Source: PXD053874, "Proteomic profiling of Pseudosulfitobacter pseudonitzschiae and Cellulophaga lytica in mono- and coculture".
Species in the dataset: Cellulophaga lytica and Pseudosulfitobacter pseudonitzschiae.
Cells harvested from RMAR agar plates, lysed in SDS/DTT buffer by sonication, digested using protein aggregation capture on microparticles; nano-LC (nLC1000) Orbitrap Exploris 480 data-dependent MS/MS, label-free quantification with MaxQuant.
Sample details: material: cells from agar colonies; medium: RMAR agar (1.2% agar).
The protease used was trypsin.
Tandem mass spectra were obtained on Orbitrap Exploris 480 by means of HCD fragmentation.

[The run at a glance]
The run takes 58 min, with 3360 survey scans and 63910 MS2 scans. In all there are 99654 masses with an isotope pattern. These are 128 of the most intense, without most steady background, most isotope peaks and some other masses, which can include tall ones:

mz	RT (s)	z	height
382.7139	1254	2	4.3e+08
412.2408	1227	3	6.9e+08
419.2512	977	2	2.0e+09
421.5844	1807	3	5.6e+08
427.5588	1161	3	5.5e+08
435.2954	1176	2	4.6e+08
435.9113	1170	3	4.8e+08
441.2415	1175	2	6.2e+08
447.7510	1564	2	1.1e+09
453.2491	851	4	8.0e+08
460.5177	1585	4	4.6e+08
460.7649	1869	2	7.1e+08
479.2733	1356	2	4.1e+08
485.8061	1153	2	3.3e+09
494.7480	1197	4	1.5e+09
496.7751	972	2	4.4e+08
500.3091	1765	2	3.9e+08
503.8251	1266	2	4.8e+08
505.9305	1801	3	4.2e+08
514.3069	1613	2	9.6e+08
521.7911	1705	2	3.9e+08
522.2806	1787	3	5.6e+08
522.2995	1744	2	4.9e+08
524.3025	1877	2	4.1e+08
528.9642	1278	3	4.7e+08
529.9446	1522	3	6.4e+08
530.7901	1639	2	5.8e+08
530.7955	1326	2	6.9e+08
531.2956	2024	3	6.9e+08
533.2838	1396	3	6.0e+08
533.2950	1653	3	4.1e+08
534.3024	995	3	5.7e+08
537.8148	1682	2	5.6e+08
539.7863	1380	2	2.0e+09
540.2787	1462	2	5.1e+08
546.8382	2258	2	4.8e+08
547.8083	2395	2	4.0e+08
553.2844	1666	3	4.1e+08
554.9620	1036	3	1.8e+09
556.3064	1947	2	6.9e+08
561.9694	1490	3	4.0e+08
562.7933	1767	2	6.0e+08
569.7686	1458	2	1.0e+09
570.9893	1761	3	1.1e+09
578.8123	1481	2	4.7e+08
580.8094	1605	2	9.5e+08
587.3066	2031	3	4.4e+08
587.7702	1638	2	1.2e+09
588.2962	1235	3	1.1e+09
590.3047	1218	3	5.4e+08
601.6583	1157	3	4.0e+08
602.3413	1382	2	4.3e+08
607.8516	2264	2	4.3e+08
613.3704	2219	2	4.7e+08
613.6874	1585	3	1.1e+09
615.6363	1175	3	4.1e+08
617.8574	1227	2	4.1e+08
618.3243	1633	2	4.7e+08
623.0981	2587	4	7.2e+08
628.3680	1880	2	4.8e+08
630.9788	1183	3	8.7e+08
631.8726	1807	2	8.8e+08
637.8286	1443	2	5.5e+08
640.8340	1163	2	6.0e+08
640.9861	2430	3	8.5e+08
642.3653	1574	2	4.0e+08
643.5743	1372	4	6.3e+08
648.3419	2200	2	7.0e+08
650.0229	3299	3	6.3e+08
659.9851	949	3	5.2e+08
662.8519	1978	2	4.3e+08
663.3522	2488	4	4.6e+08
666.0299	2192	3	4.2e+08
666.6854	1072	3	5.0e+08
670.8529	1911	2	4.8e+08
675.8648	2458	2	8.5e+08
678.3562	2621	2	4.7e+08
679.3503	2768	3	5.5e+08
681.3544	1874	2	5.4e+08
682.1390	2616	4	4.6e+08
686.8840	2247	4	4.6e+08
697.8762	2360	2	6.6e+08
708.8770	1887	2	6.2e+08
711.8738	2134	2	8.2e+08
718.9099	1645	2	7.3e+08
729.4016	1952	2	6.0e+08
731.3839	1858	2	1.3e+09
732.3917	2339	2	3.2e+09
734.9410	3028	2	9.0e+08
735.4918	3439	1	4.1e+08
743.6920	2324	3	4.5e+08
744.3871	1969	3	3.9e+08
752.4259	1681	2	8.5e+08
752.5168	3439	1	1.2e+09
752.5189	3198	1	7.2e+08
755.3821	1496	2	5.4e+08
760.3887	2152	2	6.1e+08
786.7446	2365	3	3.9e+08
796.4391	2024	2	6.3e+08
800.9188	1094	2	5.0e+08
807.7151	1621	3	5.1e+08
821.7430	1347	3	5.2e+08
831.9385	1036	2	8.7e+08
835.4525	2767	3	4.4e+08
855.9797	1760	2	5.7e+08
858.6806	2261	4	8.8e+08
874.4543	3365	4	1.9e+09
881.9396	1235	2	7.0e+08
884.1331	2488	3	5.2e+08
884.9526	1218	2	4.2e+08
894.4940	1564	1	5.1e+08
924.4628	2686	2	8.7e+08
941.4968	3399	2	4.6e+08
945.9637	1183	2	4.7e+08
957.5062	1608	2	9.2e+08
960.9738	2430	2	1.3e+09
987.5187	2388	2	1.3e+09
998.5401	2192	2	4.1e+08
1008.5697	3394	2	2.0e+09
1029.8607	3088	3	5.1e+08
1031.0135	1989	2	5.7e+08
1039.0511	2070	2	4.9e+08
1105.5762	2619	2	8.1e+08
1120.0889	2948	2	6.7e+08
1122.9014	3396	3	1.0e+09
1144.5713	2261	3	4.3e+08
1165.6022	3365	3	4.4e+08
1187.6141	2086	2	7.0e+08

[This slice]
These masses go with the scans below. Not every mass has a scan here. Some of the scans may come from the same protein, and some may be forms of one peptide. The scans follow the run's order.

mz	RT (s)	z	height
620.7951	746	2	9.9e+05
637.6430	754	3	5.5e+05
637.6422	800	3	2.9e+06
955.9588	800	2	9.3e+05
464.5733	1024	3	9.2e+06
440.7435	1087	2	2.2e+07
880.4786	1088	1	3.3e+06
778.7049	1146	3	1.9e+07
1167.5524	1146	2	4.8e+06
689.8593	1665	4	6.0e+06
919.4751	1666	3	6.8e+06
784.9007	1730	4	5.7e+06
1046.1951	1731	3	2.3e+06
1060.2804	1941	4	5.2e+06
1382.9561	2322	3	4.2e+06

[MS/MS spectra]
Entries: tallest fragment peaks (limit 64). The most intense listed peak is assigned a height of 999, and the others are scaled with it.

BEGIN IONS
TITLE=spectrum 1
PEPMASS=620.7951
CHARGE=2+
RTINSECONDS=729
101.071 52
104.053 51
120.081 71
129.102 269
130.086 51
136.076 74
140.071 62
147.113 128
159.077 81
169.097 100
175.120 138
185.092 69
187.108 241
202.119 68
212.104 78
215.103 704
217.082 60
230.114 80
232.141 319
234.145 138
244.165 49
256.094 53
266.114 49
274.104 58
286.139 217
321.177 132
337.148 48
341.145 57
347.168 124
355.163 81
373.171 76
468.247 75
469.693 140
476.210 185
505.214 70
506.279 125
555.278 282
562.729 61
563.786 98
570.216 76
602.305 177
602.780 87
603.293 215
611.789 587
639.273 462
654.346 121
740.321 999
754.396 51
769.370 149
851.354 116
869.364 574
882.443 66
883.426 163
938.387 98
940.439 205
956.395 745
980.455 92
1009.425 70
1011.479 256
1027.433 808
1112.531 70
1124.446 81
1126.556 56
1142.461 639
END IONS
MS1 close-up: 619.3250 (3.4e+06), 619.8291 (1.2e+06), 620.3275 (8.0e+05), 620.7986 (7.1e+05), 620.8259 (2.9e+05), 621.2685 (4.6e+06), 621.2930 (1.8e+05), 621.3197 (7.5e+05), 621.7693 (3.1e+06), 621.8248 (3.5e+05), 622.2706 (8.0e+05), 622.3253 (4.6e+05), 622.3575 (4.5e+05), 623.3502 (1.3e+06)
Fragment assignments:
  147.11 y1 +K
  234.15 y2 +S
  321.18 y3 +S
  468.25 y4 +F
  555.28 y5 +S
  654.35 y6 +V
  769.37 y7 +D
  883.43 y8 +N
  940.44 y9 +G
  1011.48 y10 +A
  1112.53 y11 +T
  230.11 b2 +QT
  129.10 y1-H2O
  130.09 y1-NH3
  212.10 b2-H2O
  341.15 b4-NH3
  570.22 b6-NH3
  101.07 a1
  202.12 a2
  611.79 precursor-H2O++
  120.08 F immonium
Sequences that fit:
- QTAGNDVSFSSK: almost certain
Source protein: Carbohydrate binding family 6 (Celly_3114, F0RDX6)

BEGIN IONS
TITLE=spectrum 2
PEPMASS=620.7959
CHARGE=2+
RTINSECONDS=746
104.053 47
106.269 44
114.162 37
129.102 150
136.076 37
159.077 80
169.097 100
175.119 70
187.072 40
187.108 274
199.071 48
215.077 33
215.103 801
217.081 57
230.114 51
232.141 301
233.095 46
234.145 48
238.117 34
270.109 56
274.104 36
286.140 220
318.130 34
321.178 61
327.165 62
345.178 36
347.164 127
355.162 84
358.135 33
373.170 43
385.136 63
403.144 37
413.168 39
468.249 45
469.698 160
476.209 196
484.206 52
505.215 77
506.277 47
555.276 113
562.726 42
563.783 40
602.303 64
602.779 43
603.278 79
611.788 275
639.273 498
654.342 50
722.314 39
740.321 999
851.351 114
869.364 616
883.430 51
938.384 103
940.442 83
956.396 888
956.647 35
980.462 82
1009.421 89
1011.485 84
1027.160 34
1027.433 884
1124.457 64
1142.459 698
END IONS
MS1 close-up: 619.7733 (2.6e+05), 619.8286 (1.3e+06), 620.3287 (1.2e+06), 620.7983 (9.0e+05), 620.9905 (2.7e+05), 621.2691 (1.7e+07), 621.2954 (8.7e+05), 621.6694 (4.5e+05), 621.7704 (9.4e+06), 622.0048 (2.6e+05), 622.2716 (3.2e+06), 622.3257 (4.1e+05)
Same precursor as scan 1 and at about the same time. Recurring here: scan 1's y2, y3, y4, y5, y6, y8, y9 and y10.
Fragment assignments:
  234.15 y2 +SK
  321.18 y3 +S
  468.25 y4 +F
  555.28 y5 +S
  654.34 y6 +V
  883.43 y8 +ND
  940.44 y9 +G
  1011.49 y10 +A
  230.11 b2 +QT
  129.10 y1-H2O
  611.79 precursor-H2O++
Sequences that fit:
- QTAGNDVSFSSK: highly likely
Source protein: Carbohydrate binding family 6 (Celly_3114, F0RDX6)

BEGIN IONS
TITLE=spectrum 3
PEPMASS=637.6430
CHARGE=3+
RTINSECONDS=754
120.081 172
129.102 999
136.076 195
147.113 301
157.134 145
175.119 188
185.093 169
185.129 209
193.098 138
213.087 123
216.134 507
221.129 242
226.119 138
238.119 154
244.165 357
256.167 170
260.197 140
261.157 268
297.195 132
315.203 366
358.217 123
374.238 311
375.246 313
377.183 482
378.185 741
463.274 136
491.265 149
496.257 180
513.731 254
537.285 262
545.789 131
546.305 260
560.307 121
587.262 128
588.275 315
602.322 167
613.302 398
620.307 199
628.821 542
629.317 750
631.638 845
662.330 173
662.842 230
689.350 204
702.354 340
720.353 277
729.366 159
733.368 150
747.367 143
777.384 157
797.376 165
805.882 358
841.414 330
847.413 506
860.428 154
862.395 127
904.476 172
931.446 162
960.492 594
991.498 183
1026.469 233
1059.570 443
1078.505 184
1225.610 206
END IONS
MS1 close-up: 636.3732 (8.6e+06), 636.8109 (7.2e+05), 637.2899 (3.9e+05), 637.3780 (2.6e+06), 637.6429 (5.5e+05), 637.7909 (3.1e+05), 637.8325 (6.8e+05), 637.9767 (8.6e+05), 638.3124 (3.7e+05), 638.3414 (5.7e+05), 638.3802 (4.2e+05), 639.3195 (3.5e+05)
Compared with scan 2, the neutral mass is about 670.33 Da heavier. Shifted by that mass: that scan's y2 to 904.48 (y9 here), y3 to 991.50 (y10 here), y5 to 1225.61 (y12 here).
Fragment assignments:
  147.11 y1 +K
  244.17 y2 +P
  560.31 y6
  689.35 y7 +E
  904.48 y9 +SK
  991.50 y10 +S
  496.26 y10++
  1225.61 y12 +SF
  613.30 y12++
  662.84 y13++ +V
  720.35 y14++ +D
  777.38 y15++ +N
  805.88 y16++ +G
  841.41 y17++ +A
  129.10 y1-H2O
  797.38 y16-NH3++
  213.09 b2-NH3
  631.64 precursor-H2O+++
  120.08 F immonium
Sequences that fit:
- QTAGNDVSFSSKEGATSPK: almost certain
Source protein: Carbohydrate binding family 6 (Celly_3114, F0RDX6)

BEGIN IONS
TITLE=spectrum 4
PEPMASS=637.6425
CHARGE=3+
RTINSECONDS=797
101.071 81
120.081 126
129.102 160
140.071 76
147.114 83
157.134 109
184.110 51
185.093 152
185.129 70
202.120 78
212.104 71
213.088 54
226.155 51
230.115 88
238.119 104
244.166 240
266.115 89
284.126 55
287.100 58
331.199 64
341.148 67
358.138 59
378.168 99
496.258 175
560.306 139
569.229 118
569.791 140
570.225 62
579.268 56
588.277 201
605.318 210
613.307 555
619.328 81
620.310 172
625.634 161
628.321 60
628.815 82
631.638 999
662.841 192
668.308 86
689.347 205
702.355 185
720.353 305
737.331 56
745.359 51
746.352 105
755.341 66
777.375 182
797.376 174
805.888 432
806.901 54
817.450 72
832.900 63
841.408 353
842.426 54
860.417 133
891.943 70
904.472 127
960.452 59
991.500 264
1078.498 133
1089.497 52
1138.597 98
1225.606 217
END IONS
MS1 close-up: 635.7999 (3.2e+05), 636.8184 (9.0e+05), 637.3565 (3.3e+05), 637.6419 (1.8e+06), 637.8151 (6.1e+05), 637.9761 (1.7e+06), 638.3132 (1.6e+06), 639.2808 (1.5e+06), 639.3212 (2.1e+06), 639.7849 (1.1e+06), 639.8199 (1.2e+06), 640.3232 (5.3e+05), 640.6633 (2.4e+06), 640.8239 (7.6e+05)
The same precursor as scan 3. The peaks in common include that scan's y10++, y12, y12++, y13++, y14++, y15++, y16++ and y17++.
Fragment assignments:
  147.11 y1 +K
  244.17 y2 +P
  331.20 y3 +S
  560.31 y6 +GAT
  689.35 y7 +E
  817.45 y8 +K
  904.47 y9 +S
  991.50 y10 +S
  496.26 y10++
  569.79 y11++ +F
  1225.61 y12 +S
  613.31 y12++
  662.84 y13++ +V
  720.35 y14++ +D
  777.38 y15++ +N
  805.89 y16++ +G
  841.41 y17++ +A
  891.94 y18++ +T
  230.12 b2 +QT
  129.10 y1-H2O
  226.16 y2-H2O
  797.38 y16-NH3++
  832.90 y17-NH3++
  212.10 b2-H2O
  213.09 b2-NH3
  284.13 b3-NH3
  341.15 b4-NH3
  569.23 b6-H2O
  570.23 b6-NH3
  668.31 b7-H2O
  755.34 b8-H2O
  101.07 a1
  202.12 a2
  631.64 precursor-H2O+++
  185.09 internal SP
  287.10 internal GND
  358.14 internal AGND
  120.08 F immonium
Sequences that fit:
- QTAGNDVSFSSKEGATSPK: almost certain
Source protein: Carbohydrate binding family 6 (Celly_3114, F0RDX6)

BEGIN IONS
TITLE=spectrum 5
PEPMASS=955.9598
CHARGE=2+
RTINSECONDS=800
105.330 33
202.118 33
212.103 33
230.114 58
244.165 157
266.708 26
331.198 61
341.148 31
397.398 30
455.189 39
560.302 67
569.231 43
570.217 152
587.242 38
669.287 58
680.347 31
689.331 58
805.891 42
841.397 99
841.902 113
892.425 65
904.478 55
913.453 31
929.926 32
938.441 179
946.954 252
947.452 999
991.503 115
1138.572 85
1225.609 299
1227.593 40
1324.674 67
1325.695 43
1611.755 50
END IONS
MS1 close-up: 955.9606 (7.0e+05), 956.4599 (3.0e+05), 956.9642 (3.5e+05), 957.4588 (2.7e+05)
The same neutral mass as scan 4, in a different charge state and at about the same time. Shared peaks include that scan's y2, y3, y6, y9, y10, y12, y16++ and y17++.
Fragment assignments:
  244.17 y2 +PK
  331.20 y3 +S
  560.30 y6 +GAT
  904.48 y9 +SKE
  991.50 y10 +S
  1138.57 y11 +F
  1225.61 y12 +S
  1324.67 y13 +V
  805.89 y16++ +GND
  841.40 y17++ +A
  230.11 b2 +QT
  587.24 b6
  212.10 b2-H2O
  341.15 b4-NH3
  455.19 b5-NH3
  569.23 b6-H2O
  570.22 b6-NH3
  669.29 b7-NH3
  202.12 a2
  946.95 precursor-H2O++
  947.45 precursor-NH3++
  841.90 y17++ M+1
Sequences that fit:
- QTAGNDVSFSSKEGATSPK: almost certain
Source protein: Carbohydrate binding family 6 (Celly_3114, F0RDX6)

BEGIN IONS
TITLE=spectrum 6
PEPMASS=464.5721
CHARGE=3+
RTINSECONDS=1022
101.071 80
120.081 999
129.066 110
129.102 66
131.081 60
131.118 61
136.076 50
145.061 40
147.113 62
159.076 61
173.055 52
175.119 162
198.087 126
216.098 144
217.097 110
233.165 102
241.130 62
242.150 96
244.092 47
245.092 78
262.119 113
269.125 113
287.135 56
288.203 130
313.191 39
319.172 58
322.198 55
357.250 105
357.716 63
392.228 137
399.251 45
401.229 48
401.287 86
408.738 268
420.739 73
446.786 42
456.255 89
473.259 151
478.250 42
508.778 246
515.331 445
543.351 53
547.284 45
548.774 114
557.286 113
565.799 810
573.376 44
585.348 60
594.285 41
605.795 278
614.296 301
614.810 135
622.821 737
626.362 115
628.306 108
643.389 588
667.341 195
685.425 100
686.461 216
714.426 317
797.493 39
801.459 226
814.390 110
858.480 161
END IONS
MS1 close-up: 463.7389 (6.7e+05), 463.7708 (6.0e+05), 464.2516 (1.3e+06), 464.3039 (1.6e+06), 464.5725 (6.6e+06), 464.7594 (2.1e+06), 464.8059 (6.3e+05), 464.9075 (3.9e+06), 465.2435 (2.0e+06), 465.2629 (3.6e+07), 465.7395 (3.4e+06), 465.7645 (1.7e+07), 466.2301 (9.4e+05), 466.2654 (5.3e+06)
Fragment assignments:
  175.12 y1 +R
  319.17 y3 +SG
  547.28 y5 +VE
  408.74 y7++ +LR
  473.26 y8++ +E
  508.78 y9++ +A
  565.80 y10++ +N
  622.82 y11++ +N
  262.12 b2 +FN
  216.10 y4-NH3++
  557.29 y10-NH3++
  245.09 b2-NH3
  145.06 internal SG
  120.08 F immonium
Sequences that fit:
- FNNAELRVESGR: almost certain
Source protein: Carbohydrate binding family 6 (Celly_3114, F0RDX6)
Probable second peptide in the scan: AGSAQNLLR/2 at m/z 465.26, with b2 129.07, b4 287.14, y2 288.20, y3 401.29, y4 515.33, y5 643.39, y6 714.43, y7 801.46, y8 858.48

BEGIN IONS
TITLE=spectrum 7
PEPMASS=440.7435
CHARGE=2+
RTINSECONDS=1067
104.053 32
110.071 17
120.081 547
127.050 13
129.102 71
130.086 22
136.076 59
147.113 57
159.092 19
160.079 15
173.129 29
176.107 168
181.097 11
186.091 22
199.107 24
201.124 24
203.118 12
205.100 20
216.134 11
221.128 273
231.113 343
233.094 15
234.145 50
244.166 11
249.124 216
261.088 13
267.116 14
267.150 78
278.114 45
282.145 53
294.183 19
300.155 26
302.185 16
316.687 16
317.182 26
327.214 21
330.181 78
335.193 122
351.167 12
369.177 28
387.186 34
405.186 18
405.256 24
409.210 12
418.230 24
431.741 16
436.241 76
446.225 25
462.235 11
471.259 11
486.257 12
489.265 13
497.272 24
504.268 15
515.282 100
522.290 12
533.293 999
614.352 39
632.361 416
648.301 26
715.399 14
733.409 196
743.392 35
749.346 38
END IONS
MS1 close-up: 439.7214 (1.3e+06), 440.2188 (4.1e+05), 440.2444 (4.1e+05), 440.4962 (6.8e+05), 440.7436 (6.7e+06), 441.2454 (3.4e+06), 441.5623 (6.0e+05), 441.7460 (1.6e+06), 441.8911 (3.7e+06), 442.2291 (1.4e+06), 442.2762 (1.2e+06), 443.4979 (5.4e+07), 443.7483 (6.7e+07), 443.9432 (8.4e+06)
Fragment assignments:
  147.11 y1 +K
  234.15 y2 +S
  335.19 y3 +T
  436.24 y4 +T
  533.29 y5 +P
  267.15 y5++
  632.36 y6 +V
  316.69 y6++
  733.41 y7 +T
  249.12 b2 +FT
  129.10 y1-H2O
  130.09 y1-NH3
  216.13 y2-H2O
  317.18 y3-H2O
  418.23 y4-H2O
  515.28 y5-H2O
  614.35 y6-H2O
  715.40 y7-H2O
  231.11 b2-H2O
  330.18 b3-H2O
  221.13 a2
  431.74 precursor-H2O++
  173.13 internal TV-CO
  181.10 internal PT-H2O
  199.11 internal PT
  201.12 internal TV
  282.15 internal PTT-H2O
  300.16 internal PTT
  387.19 internal PTTS
  120.08 F immonium
Sequences that fit:
- FTVPTTSK: almost certain
Source protein: Carbohydrate binding family 6 (Celly_3114, F0RDX6)

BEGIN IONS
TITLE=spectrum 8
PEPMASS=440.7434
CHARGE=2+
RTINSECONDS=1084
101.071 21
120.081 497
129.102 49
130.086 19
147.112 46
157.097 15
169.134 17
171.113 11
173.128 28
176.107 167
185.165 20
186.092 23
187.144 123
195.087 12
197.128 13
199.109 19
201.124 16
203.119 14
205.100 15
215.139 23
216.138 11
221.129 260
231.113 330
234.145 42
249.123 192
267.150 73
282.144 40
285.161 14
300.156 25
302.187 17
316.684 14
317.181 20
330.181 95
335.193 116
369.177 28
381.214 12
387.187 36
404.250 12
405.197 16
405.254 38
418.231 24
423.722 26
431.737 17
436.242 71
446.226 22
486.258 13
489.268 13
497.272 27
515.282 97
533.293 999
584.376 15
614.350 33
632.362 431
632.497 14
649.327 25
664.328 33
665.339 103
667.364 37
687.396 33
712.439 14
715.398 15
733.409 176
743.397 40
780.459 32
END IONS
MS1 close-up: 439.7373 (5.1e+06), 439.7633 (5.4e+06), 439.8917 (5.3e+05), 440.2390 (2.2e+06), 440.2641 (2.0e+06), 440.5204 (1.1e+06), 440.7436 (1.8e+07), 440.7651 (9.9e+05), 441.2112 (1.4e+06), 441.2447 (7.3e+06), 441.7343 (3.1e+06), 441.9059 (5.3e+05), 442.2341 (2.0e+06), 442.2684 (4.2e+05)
The same precursor as scan 7 and at about the same time. Shared peaks include scan 7's y2, y3, y4, y5, y5++, y6, y6++ and y7.
Fragment assignments:
  147.11 y1 +K
  234.15 y2 +S
  335.19 y3 +T
  436.24 y4 +T
  533.29 y5 +P
  267.15 y5++
  632.36 y6 +V
  316.68 y6++
  733.41 y7 +T
  249.12 b2 +FT
  129.10 y1-H2O
  130.09 y1-NH3
  317.18 y3-H2O
  418.23 y4-H2O
  515.28 y5-H2O
  614.35 y6-H2O
  715.40 y7-H2O
  231.11 b2-H2O
  330.18 b3-H2O
  221.13 a2
  431.74 precursor-H2O++
  169.13 internal VP-CO
  171.11 internal PT-CO
  173.13 internal TV-CO
  197.13 internal VP
  199.11 internal PT
  201.12 internal TV
  282.14 internal PTT-H2O
  300.16 internal PTT
  387.19 internal PTTS
  120.08 F immonium
Sequences that fit:
- FTVPTTSK: almost certain
Source protein: Carbohydrate binding family 6 (Celly_3114, F0RDX6)

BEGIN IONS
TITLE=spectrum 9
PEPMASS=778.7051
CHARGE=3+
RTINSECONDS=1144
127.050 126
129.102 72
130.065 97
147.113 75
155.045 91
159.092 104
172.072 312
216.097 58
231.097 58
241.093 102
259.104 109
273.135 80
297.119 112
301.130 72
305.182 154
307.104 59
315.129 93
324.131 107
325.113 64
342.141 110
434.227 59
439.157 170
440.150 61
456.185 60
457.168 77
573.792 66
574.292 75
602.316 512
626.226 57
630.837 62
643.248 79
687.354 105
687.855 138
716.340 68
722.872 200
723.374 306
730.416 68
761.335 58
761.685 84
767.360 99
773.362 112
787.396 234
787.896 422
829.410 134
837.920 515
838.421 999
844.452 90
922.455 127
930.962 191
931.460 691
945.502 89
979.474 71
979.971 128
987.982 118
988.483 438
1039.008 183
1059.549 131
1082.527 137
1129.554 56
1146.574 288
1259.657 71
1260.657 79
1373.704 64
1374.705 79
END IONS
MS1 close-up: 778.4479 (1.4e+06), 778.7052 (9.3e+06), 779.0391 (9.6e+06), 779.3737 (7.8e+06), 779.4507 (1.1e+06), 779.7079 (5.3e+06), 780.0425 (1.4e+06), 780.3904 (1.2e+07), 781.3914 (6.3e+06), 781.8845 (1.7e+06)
Fragment assignments:
  147.11 y1 +K
  305.18 y3 +GT
  434.23 y4 +E
  602.32 y6 +PA
  730.42 y7 +K
  844.45 y8 +N
  945.50 y9 +T
  1059.55 y10 +N
  1146.57 y11 +S
  573.79 y11++
  1259.66 y12 +L
  1373.70 y13 +N
  687.35 y13++
  722.87 y14++ +A
  787.40 y15++ +E
  837.92 y16++ +T
  930.96 y17++ +W
  987.98 y18++ +N
  172.07 b2 +GN
  259.10 b3 +S
  129.10 y1-H2O
  1129.55 y11-NH3
  829.41 y16-NH3++
  922.46 y17-NH3++
  979.47 y18-NH3++
  155.05 b2-NH3
  241.09 b3-H2O
  342.14 b4-H2O
  456.19 b5-H2O
  457.17 b5-NH3
  643.25 b6-NH3
  216.10 internal TN
  231.10 internal TE
  273.14 internal NW-CO
  297.12 internal EAN-H2O
  301.13 internal NW
  315.13 internal EAN
  159.09 W immonium
  574.29 y11++ M+1
  687.86 y13++ M+1
  723.37 y14++ M+1
  787.90 y15++ M+1
  838.42 y16++ M+1
  979.97 y18-NH3++ M+1
  1260.66 y12 M+1
  1374.71 y13 M+1
Sequences that fit:
- GNSTNWTEANLSNTNKPAEGTK: almost certain
Source protein: Carbohydrate binding family 6 (Celly_3114, F0RDX6)

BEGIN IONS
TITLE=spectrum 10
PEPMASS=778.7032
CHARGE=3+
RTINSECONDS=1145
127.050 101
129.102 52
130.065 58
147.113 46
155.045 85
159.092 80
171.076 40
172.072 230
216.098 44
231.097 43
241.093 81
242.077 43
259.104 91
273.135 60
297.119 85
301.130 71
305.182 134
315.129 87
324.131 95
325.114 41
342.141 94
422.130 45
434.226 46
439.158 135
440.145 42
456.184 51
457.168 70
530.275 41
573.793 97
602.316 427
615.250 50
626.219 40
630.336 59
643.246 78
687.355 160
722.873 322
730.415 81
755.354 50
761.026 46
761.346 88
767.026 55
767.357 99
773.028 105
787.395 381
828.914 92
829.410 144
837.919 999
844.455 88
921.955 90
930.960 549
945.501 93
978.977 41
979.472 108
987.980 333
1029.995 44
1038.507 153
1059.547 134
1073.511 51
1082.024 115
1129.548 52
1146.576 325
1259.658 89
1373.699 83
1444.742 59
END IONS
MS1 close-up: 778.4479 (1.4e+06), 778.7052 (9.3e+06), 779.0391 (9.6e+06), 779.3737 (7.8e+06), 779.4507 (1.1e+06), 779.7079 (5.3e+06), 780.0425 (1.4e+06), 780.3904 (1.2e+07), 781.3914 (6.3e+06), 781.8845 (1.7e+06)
The same precursor as scan 9 and at about the same time. The peaks in common include scan 9's y12, y13, y13++, y14++, y15++, y16++, y17++ and y18++.
Fragment assignments:
  147.11 y1 +K
  305.18 y3 +GT
  434.23 y4 +E
  602.32 y6 +PA
  730.42 y7 +K
  844.46 y8 +N
  945.50 y9 +T
  1059.55 y10 +N
  530.28 y10++
  1146.58 y11 +S
  573.79 y11++
  1259.66 y12 +L
  630.34 y12++
  1373.70 y13 +N
  687.36 y13++
  1444.74 y14 +A
  722.87 y14++
  787.40 y15++ +E
  837.92 y16++ +T
  930.96 y17++ +W
  987.98 y18++ +N
  1038.51 y19++ +T
  1082.02 y20++ +S
  172.07 b2 +GN
  259.10 b3 +S
  129.10 y1-H2O
  1129.55 y11-NH3
  828.91 y16-H2O++
  829.41 y16-NH3++
  921.96 y17-H2O++
  978.98 y18-H2O++
  979.47 y18-NH3++
  1030.00 y19-NH3++
  1073.51 y20-NH3++
  155.05 b2-NH3
  241.09 b3-H2O
  242.08 b3-NH3
  342.14 b4-H2O
  456.18 b5-H2O
  457.17 b5-NH3
  643.25 b6-NH3
  773.03 precursor-NH3+++
  216.10 internal TN
  231.10 internal TE
  273.14 internal NW-CO
  297.12 internal EAN-H2O
  301.13 internal NW
  315.13 internal EAN
  159.09 W immonium
Sequences that fit:
- GNSTNWTEANLSNTNKPAEGTK: almost certain
Source protein: Carbohydrate binding family 6 (Celly_3114, F0RDX6)

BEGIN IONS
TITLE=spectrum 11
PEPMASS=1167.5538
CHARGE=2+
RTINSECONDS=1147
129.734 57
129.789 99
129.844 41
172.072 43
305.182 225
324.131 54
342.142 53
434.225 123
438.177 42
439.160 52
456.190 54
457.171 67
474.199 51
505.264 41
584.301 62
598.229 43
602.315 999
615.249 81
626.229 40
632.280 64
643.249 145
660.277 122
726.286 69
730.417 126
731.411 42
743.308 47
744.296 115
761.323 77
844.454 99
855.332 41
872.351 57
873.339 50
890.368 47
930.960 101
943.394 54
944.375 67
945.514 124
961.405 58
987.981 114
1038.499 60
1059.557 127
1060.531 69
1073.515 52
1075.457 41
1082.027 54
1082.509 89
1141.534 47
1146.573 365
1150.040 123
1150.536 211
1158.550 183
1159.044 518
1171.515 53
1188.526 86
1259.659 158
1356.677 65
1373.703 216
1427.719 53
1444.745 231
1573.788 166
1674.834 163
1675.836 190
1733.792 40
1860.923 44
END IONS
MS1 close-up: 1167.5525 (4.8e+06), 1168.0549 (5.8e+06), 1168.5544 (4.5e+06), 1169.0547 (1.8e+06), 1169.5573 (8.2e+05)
Same neutral mass as scan 9, at another charge and at about the same time. The peaks in common include that scan's y8, y9, y10, y11, y12, y13, y17++ and y18++.
Fragment assignments:
  305.18 y3 +GTK
  434.23 y4 +E
  505.26 y5 +A
  602.32 y6 +P
  730.42 y7 +K
  844.45 y8 +N
  945.51 y9 +T
  1059.56 y10 +N
  1146.57 y11 +S
  1259.66 y12 +L
  1373.70 y13 +N
  1444.75 y14 +A
  1573.79 y15 +E
  1674.83 y16 +T
  1860.92 y17 +W
  930.96 y17++
  987.98 y18++ +N
  1038.50 y19++ +T
  1082.03 y20++ +S
  172.07 b2 +GN
  474.20 b5 +STN
  660.28 b6 +W
  761.32 b7 +T
  890.37 b8 +E
  961.41 b9 +A
  1075.46 b10 +N
  1188.53 b11 +L
  584.30 y6-H2O
  1356.68 y13-NH3
  1427.72 y14-NH3
  1073.52 y20-NH3++
  342.14 b4-H2O
  456.19 b5-H2O
  457.17 b5-NH3
  643.25 b6-NH3
  743.31 b7-H2O
  744.30 b7-NH3
  872.35 b8-H2O
  873.34 b8-NH3
  943.39 b9-H2O
  944.38 b9-NH3
  1171.52 b11-NH3
  632.28 a6
  1158.55 precursor-H2O++
  1159.04 precursor-NH3++
  1675.84 y16 M+1
Sequences that fit:
- GNSTNWTEANLSNTNKPAEGTK: almost certain
Source protein: Carbohydrate binding family 6 (Celly_3114, F0RDX6)

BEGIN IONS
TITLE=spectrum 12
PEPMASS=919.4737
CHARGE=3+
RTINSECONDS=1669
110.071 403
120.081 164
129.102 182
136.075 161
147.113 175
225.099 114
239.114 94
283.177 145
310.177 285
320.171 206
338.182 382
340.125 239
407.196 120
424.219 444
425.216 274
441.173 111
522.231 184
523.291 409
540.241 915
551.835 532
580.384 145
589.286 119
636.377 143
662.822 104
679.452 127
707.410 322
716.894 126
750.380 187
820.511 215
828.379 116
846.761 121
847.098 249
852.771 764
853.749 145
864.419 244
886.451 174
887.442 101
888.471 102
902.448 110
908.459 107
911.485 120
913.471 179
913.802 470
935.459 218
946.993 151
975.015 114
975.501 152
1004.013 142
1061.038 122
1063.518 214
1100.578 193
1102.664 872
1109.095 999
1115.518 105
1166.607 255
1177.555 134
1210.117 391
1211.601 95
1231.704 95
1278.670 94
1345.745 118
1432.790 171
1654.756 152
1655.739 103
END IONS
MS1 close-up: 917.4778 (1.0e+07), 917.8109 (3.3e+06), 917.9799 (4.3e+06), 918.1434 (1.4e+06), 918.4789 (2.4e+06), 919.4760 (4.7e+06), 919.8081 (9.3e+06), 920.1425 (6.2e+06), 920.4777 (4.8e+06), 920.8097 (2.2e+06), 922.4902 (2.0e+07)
Fragment assignments:
  147.11 y1 +K
  310.18 y2 +Y
  424.22 y3 +N
  523.29 y4 +V
  636.38 y5 +I
  707.41 y6 +A
  1102.66 y10
  551.84 y10++
  1231.70 y11 +E
  1345.75 y12 +N
  1432.79 y13 +S
  716.89 y13++
  911.49 y16++ +QNF
  946.99 y17++ +A
  1004.01 y18++ +N
  1109.10 y20++ +PL
  1166.61 y21++ +D
  1210.12 y22++ +S
  1278.67 y23++ +H
  852.77 y23+++
  886.45 y24+++ +T
  338.18 b3 +VTH
  425.22 b4 +S
  540.24 b5 +D
  750.38 b7 +PL
  864.42 b8 +N
  935.46 b9 +A
  1063.52 b10 +Q
  1177.56 b11 +N
  589.29 b11++
  662.82 b12++ +F
  1654.76 b15 +SNE
  1061.04 b20++
  129.10 y1-H2O
  1100.58 y20-NH3++
  320.17 b3-H2O
  407.20 b4-H2O
  522.23 b5-H2O
  913.47 precursor-H2O+++
  913.80 precursor-NH3+++
  225.10 internal HS
  239.11 internal TH
  283.18 internal PGK
  340.13 internal HSD
  441.17 internal THSD
  580.38 internal PGKIAI
  110.07 H immonium
  120.08 F immonium
  136.08 Y immonium
Sequences that fit:
- VTHSDPLNAQNFSNEPGKIAIVNYK: almost certain
Source protein: Carbohydrate binding family 6 (Celly_3114, F0RDX6)

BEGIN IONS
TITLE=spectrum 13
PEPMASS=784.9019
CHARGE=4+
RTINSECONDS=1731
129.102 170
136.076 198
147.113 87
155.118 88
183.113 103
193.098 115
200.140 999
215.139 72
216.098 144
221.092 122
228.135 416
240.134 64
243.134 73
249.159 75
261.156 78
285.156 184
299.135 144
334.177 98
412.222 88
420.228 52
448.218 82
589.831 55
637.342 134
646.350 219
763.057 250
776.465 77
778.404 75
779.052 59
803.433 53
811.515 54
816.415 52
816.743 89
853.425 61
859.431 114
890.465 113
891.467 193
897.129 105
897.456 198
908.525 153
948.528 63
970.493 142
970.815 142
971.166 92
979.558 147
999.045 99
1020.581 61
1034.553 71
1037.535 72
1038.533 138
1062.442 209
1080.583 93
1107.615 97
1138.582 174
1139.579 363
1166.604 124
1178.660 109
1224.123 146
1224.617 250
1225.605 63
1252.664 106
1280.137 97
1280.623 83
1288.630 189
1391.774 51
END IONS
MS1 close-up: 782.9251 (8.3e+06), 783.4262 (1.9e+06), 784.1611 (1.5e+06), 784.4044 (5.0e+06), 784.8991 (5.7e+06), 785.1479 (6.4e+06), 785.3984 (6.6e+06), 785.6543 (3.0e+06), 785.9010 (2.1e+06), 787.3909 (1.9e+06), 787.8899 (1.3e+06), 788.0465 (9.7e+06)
Fragment assignments:
  147.11 y1 +K
  908.53 y8
  979.56 y9 +A
  1107.62 y10 +Q
  1178.66 y11 +A
  589.83 y11++
  1391.77 y13 +NV
  948.53 y17++
  999.05 y18++ +T
  1080.58 y19++ +Y
  1166.60 y21++ +GD
  1224.12 y22++ +D
  816.42 y22+++
  1288.63 y23++ +E
  859.43 y23+++
  897.13 y24+++ +I
  970.49 y26+++ +GY
  228.14 b2 +NI
  285.16 b3 +G
  448.22 b4 +Y
  129.10 y1-H2O
  1280.14 y23-NH3++
  200.14 a2
  420.23 a4
  193.10 internal GY-CO
  215.14 internal IE-CO
  216.10 internal TN
  221.09 internal GY
  243.13 internal IE
  334.18 internal IGY
  136.08 Y immonium
  816.74 y22+++ M+1
  897.46 y24+++ M+1
  1224.62 y22++ M+1
Sequences that fit:
- NIGYIEDGDYTNYKVNVAQAGTYKIQAK: highly likely
Source protein: Carbohydrate binding family 6 (Celly_3114, F0RDX6)

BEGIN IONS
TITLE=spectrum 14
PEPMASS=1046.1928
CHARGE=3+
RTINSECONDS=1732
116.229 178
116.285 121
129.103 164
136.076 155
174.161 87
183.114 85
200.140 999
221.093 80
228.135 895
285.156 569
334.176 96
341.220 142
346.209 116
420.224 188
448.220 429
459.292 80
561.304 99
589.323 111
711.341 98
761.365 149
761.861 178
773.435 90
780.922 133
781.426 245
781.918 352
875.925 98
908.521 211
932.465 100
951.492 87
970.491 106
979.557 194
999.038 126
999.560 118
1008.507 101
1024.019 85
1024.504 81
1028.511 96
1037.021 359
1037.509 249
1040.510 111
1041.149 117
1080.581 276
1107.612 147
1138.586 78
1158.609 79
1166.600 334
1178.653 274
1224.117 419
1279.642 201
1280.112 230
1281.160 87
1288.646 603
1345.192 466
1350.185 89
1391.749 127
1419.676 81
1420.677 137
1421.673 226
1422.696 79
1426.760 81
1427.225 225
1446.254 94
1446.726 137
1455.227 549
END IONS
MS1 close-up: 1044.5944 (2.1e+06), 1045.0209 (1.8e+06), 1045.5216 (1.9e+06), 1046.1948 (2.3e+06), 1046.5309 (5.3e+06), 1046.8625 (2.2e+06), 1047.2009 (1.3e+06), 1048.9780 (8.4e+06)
Same neutral mass as scan 13, at another charge and at about the same time. Recurring here: that scan's y9, y10, y11, y18++, y19++, y21++, y22++ and y23++.
Fragment assignments:
  346.21 y3 +QAK
  459.29 y4 +I
  908.52 y8
  979.56 y9 +A
  1107.61 y10 +Q
  1178.65 y11 +A
  999.04 y18++
  1080.58 y19++ +Y
  1166.60 y21++ +GD
  1224.12 y22++ +D
  1288.65 y23++ +E
  1455.23 y26++ +GYI
  228.14 b2 +NI
  285.16 b3 +G
  448.22 b4 +Y
  561.30 b5 +I
  129.10 y1-H2O
  1279.64 y23-H2O++
  1280.11 y23-NH3++
  200.14 a2
  420.22 a4
  1040.51 precursor-NH3+++
  221.09 internal GY
  334.18 internal IGY
  136.08 Y immonium
Sequences that fit:
- NIGYIEDGDYTNYKVNVAQAGTYKIQAK: almost certain
Source protein: Carbohydrate binding family 6 (Celly_3114, F0RDX6)

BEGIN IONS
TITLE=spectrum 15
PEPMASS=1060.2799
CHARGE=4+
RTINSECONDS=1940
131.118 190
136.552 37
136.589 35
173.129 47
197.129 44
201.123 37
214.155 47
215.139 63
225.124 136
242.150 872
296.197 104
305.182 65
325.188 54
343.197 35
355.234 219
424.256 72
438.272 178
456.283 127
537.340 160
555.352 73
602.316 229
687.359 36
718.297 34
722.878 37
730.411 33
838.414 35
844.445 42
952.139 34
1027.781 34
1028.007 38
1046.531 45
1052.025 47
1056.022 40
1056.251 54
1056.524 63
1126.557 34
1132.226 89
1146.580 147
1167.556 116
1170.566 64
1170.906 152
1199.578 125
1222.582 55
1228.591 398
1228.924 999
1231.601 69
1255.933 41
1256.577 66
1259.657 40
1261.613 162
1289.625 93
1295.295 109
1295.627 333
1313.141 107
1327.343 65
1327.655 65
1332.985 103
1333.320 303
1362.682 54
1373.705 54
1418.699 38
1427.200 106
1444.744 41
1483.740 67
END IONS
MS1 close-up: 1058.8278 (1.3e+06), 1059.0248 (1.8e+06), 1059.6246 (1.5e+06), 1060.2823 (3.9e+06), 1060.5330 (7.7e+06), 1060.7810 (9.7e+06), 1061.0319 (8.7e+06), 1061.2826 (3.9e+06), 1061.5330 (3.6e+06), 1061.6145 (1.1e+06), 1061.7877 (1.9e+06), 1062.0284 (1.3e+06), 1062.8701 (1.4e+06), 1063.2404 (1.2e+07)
Fragment assignments: -
Sequences that fit: no peptide assigned

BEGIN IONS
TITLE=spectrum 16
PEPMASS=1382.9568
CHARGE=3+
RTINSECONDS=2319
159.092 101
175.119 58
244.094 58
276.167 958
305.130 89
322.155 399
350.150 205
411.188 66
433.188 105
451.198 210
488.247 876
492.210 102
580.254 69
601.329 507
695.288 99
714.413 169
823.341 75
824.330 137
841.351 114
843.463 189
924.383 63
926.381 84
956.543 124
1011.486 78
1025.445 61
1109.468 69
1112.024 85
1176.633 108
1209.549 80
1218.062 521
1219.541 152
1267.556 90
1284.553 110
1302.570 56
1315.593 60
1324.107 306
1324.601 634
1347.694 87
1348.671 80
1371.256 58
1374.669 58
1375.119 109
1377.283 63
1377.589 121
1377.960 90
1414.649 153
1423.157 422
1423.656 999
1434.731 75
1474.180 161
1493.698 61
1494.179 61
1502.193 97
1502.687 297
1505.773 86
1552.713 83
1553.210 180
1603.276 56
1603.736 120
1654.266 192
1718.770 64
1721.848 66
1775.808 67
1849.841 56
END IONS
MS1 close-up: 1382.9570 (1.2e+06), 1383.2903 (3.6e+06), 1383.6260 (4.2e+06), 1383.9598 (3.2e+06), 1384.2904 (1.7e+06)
Fragment assignments:
  175.12 y1 +R
  276.17 y2 +T
  488.25 y4 +PD
  601.33 y5 +L
  714.41 y6 +I
  843.46 y7 +E
  956.54 y8 +L
  1176.63 y10 +GY
  1347.69 y12 +GN
  1434.73 y13 +S
  1505.77 y14 +A
  1721.85 y16 +SE
  1011.49 y18++ +HY
  1112.02 y20++ +SN
  1218.06 y22++ +PD
  1324.11 y24++ +PD
  1423.16 y26++ +PT
  1502.19 y28++ +GT
  1552.71 y29++ +T
  350.15 b2 +WY
  451.20 b3 +T
  841.35 b6 +FNE
  1302.57 b11
  1209.55 y22-NH3++
  1315.59 y24-NH3++
  1414.65 y26-NH3++
  1493.70 y28-NH3++
  433.19 b3-H2O
  580.25 b4-H2O
  695.29 b5-NH3
  823.34 b6-H2O
  824.33 b6-NH3
  924.38 b7-H2O
  1025.45 b8-H2O
  1284.55 b11-H2O
  322.16 a2
  1377.28 precursor-NH3+++
  244.09 internal NE
  411.19 internal PTPD
  492.21 internal TFNE
  159.09 W immonium
  1324.60 y24++ M+1
  1423.66 y26++ M+1
  1502.69 y28++ M+1
  1553.21 y29++ M+1
Sequences that fit:
- WYTFNETTTGTPTPDPDSNHYSEASGNGYLEILPDTR: almost certain
Source protein: Carbohydrate binding family 6 (Celly_3114, F0RDX6)

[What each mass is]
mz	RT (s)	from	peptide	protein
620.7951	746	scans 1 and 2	QTAGNDVSFSSK	Carbohydrate binding family 6 (F0RDX6)
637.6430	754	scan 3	QTAGNDVSFSSKEGATSPK	Carbohydrate binding family 6 (F0RDX6)
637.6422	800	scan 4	QTAGNDVSFSSKEGATSPK	Carbohydrate binding family 6 (F0RDX6)
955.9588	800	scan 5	QTAGNDVSFSSKEGATSPK	Carbohydrate binding family 6 (F0RDX6)
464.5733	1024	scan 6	FNNAELRVESGR	Carbohydrate binding family 6 (F0RDX6)
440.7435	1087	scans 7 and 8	FTVPTTSK	Carbohydrate binding family 6 (F0RDX6)
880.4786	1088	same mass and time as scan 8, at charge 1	FTVPTTSK	Carbohydrate binding family 6 (F0RDX6)
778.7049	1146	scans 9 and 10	GNSTNWTEANLSNTNKPAEGTK	Carbohydrate binding family 6 (F0RDX6)
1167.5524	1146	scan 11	GNSTNWTEANLSNTNKPAEGTK	Carbohydrate binding family 6 (F0RDX6)
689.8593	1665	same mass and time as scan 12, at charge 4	VTHSDPLNAQNFSNEPGKIAIVNYK	Carbohydrate binding family 6 (F0RDX6)
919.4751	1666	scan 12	VTHSDPLNAQNFSNEPGKIAIVNYK	Carbohydrate binding family 6 (F0RDX6)
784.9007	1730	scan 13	NIGYIEDGDYTNYKVNVAQAGTYKIQAK	Carbohydrate binding family 6 (F0RDX6)
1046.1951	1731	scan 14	NIGYIEDGDYTNYKVNVAQAGTYKIQAK	Carbohydrate binding family 6 (F0RDX6)
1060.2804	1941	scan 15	unlabelled	-
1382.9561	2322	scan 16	WYTFNETTTGTPTPDPDSNHYSEASGNGYLEILPDTR	Carbohydrate binding family 6 (F0RDX6)

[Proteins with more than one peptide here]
- Scans 1, 2, 3, 4, 5, 6, 7, 8, 9, 10, 11, 12, 13, 14 and 16: 8 peptides of Carbohydrate binding family 6 (Celly_3114, F0RDX6). These scans cover residues 666-677, 684-691, 716-737, 770-788, 836-863 and 971-1032 of its 1233 residues.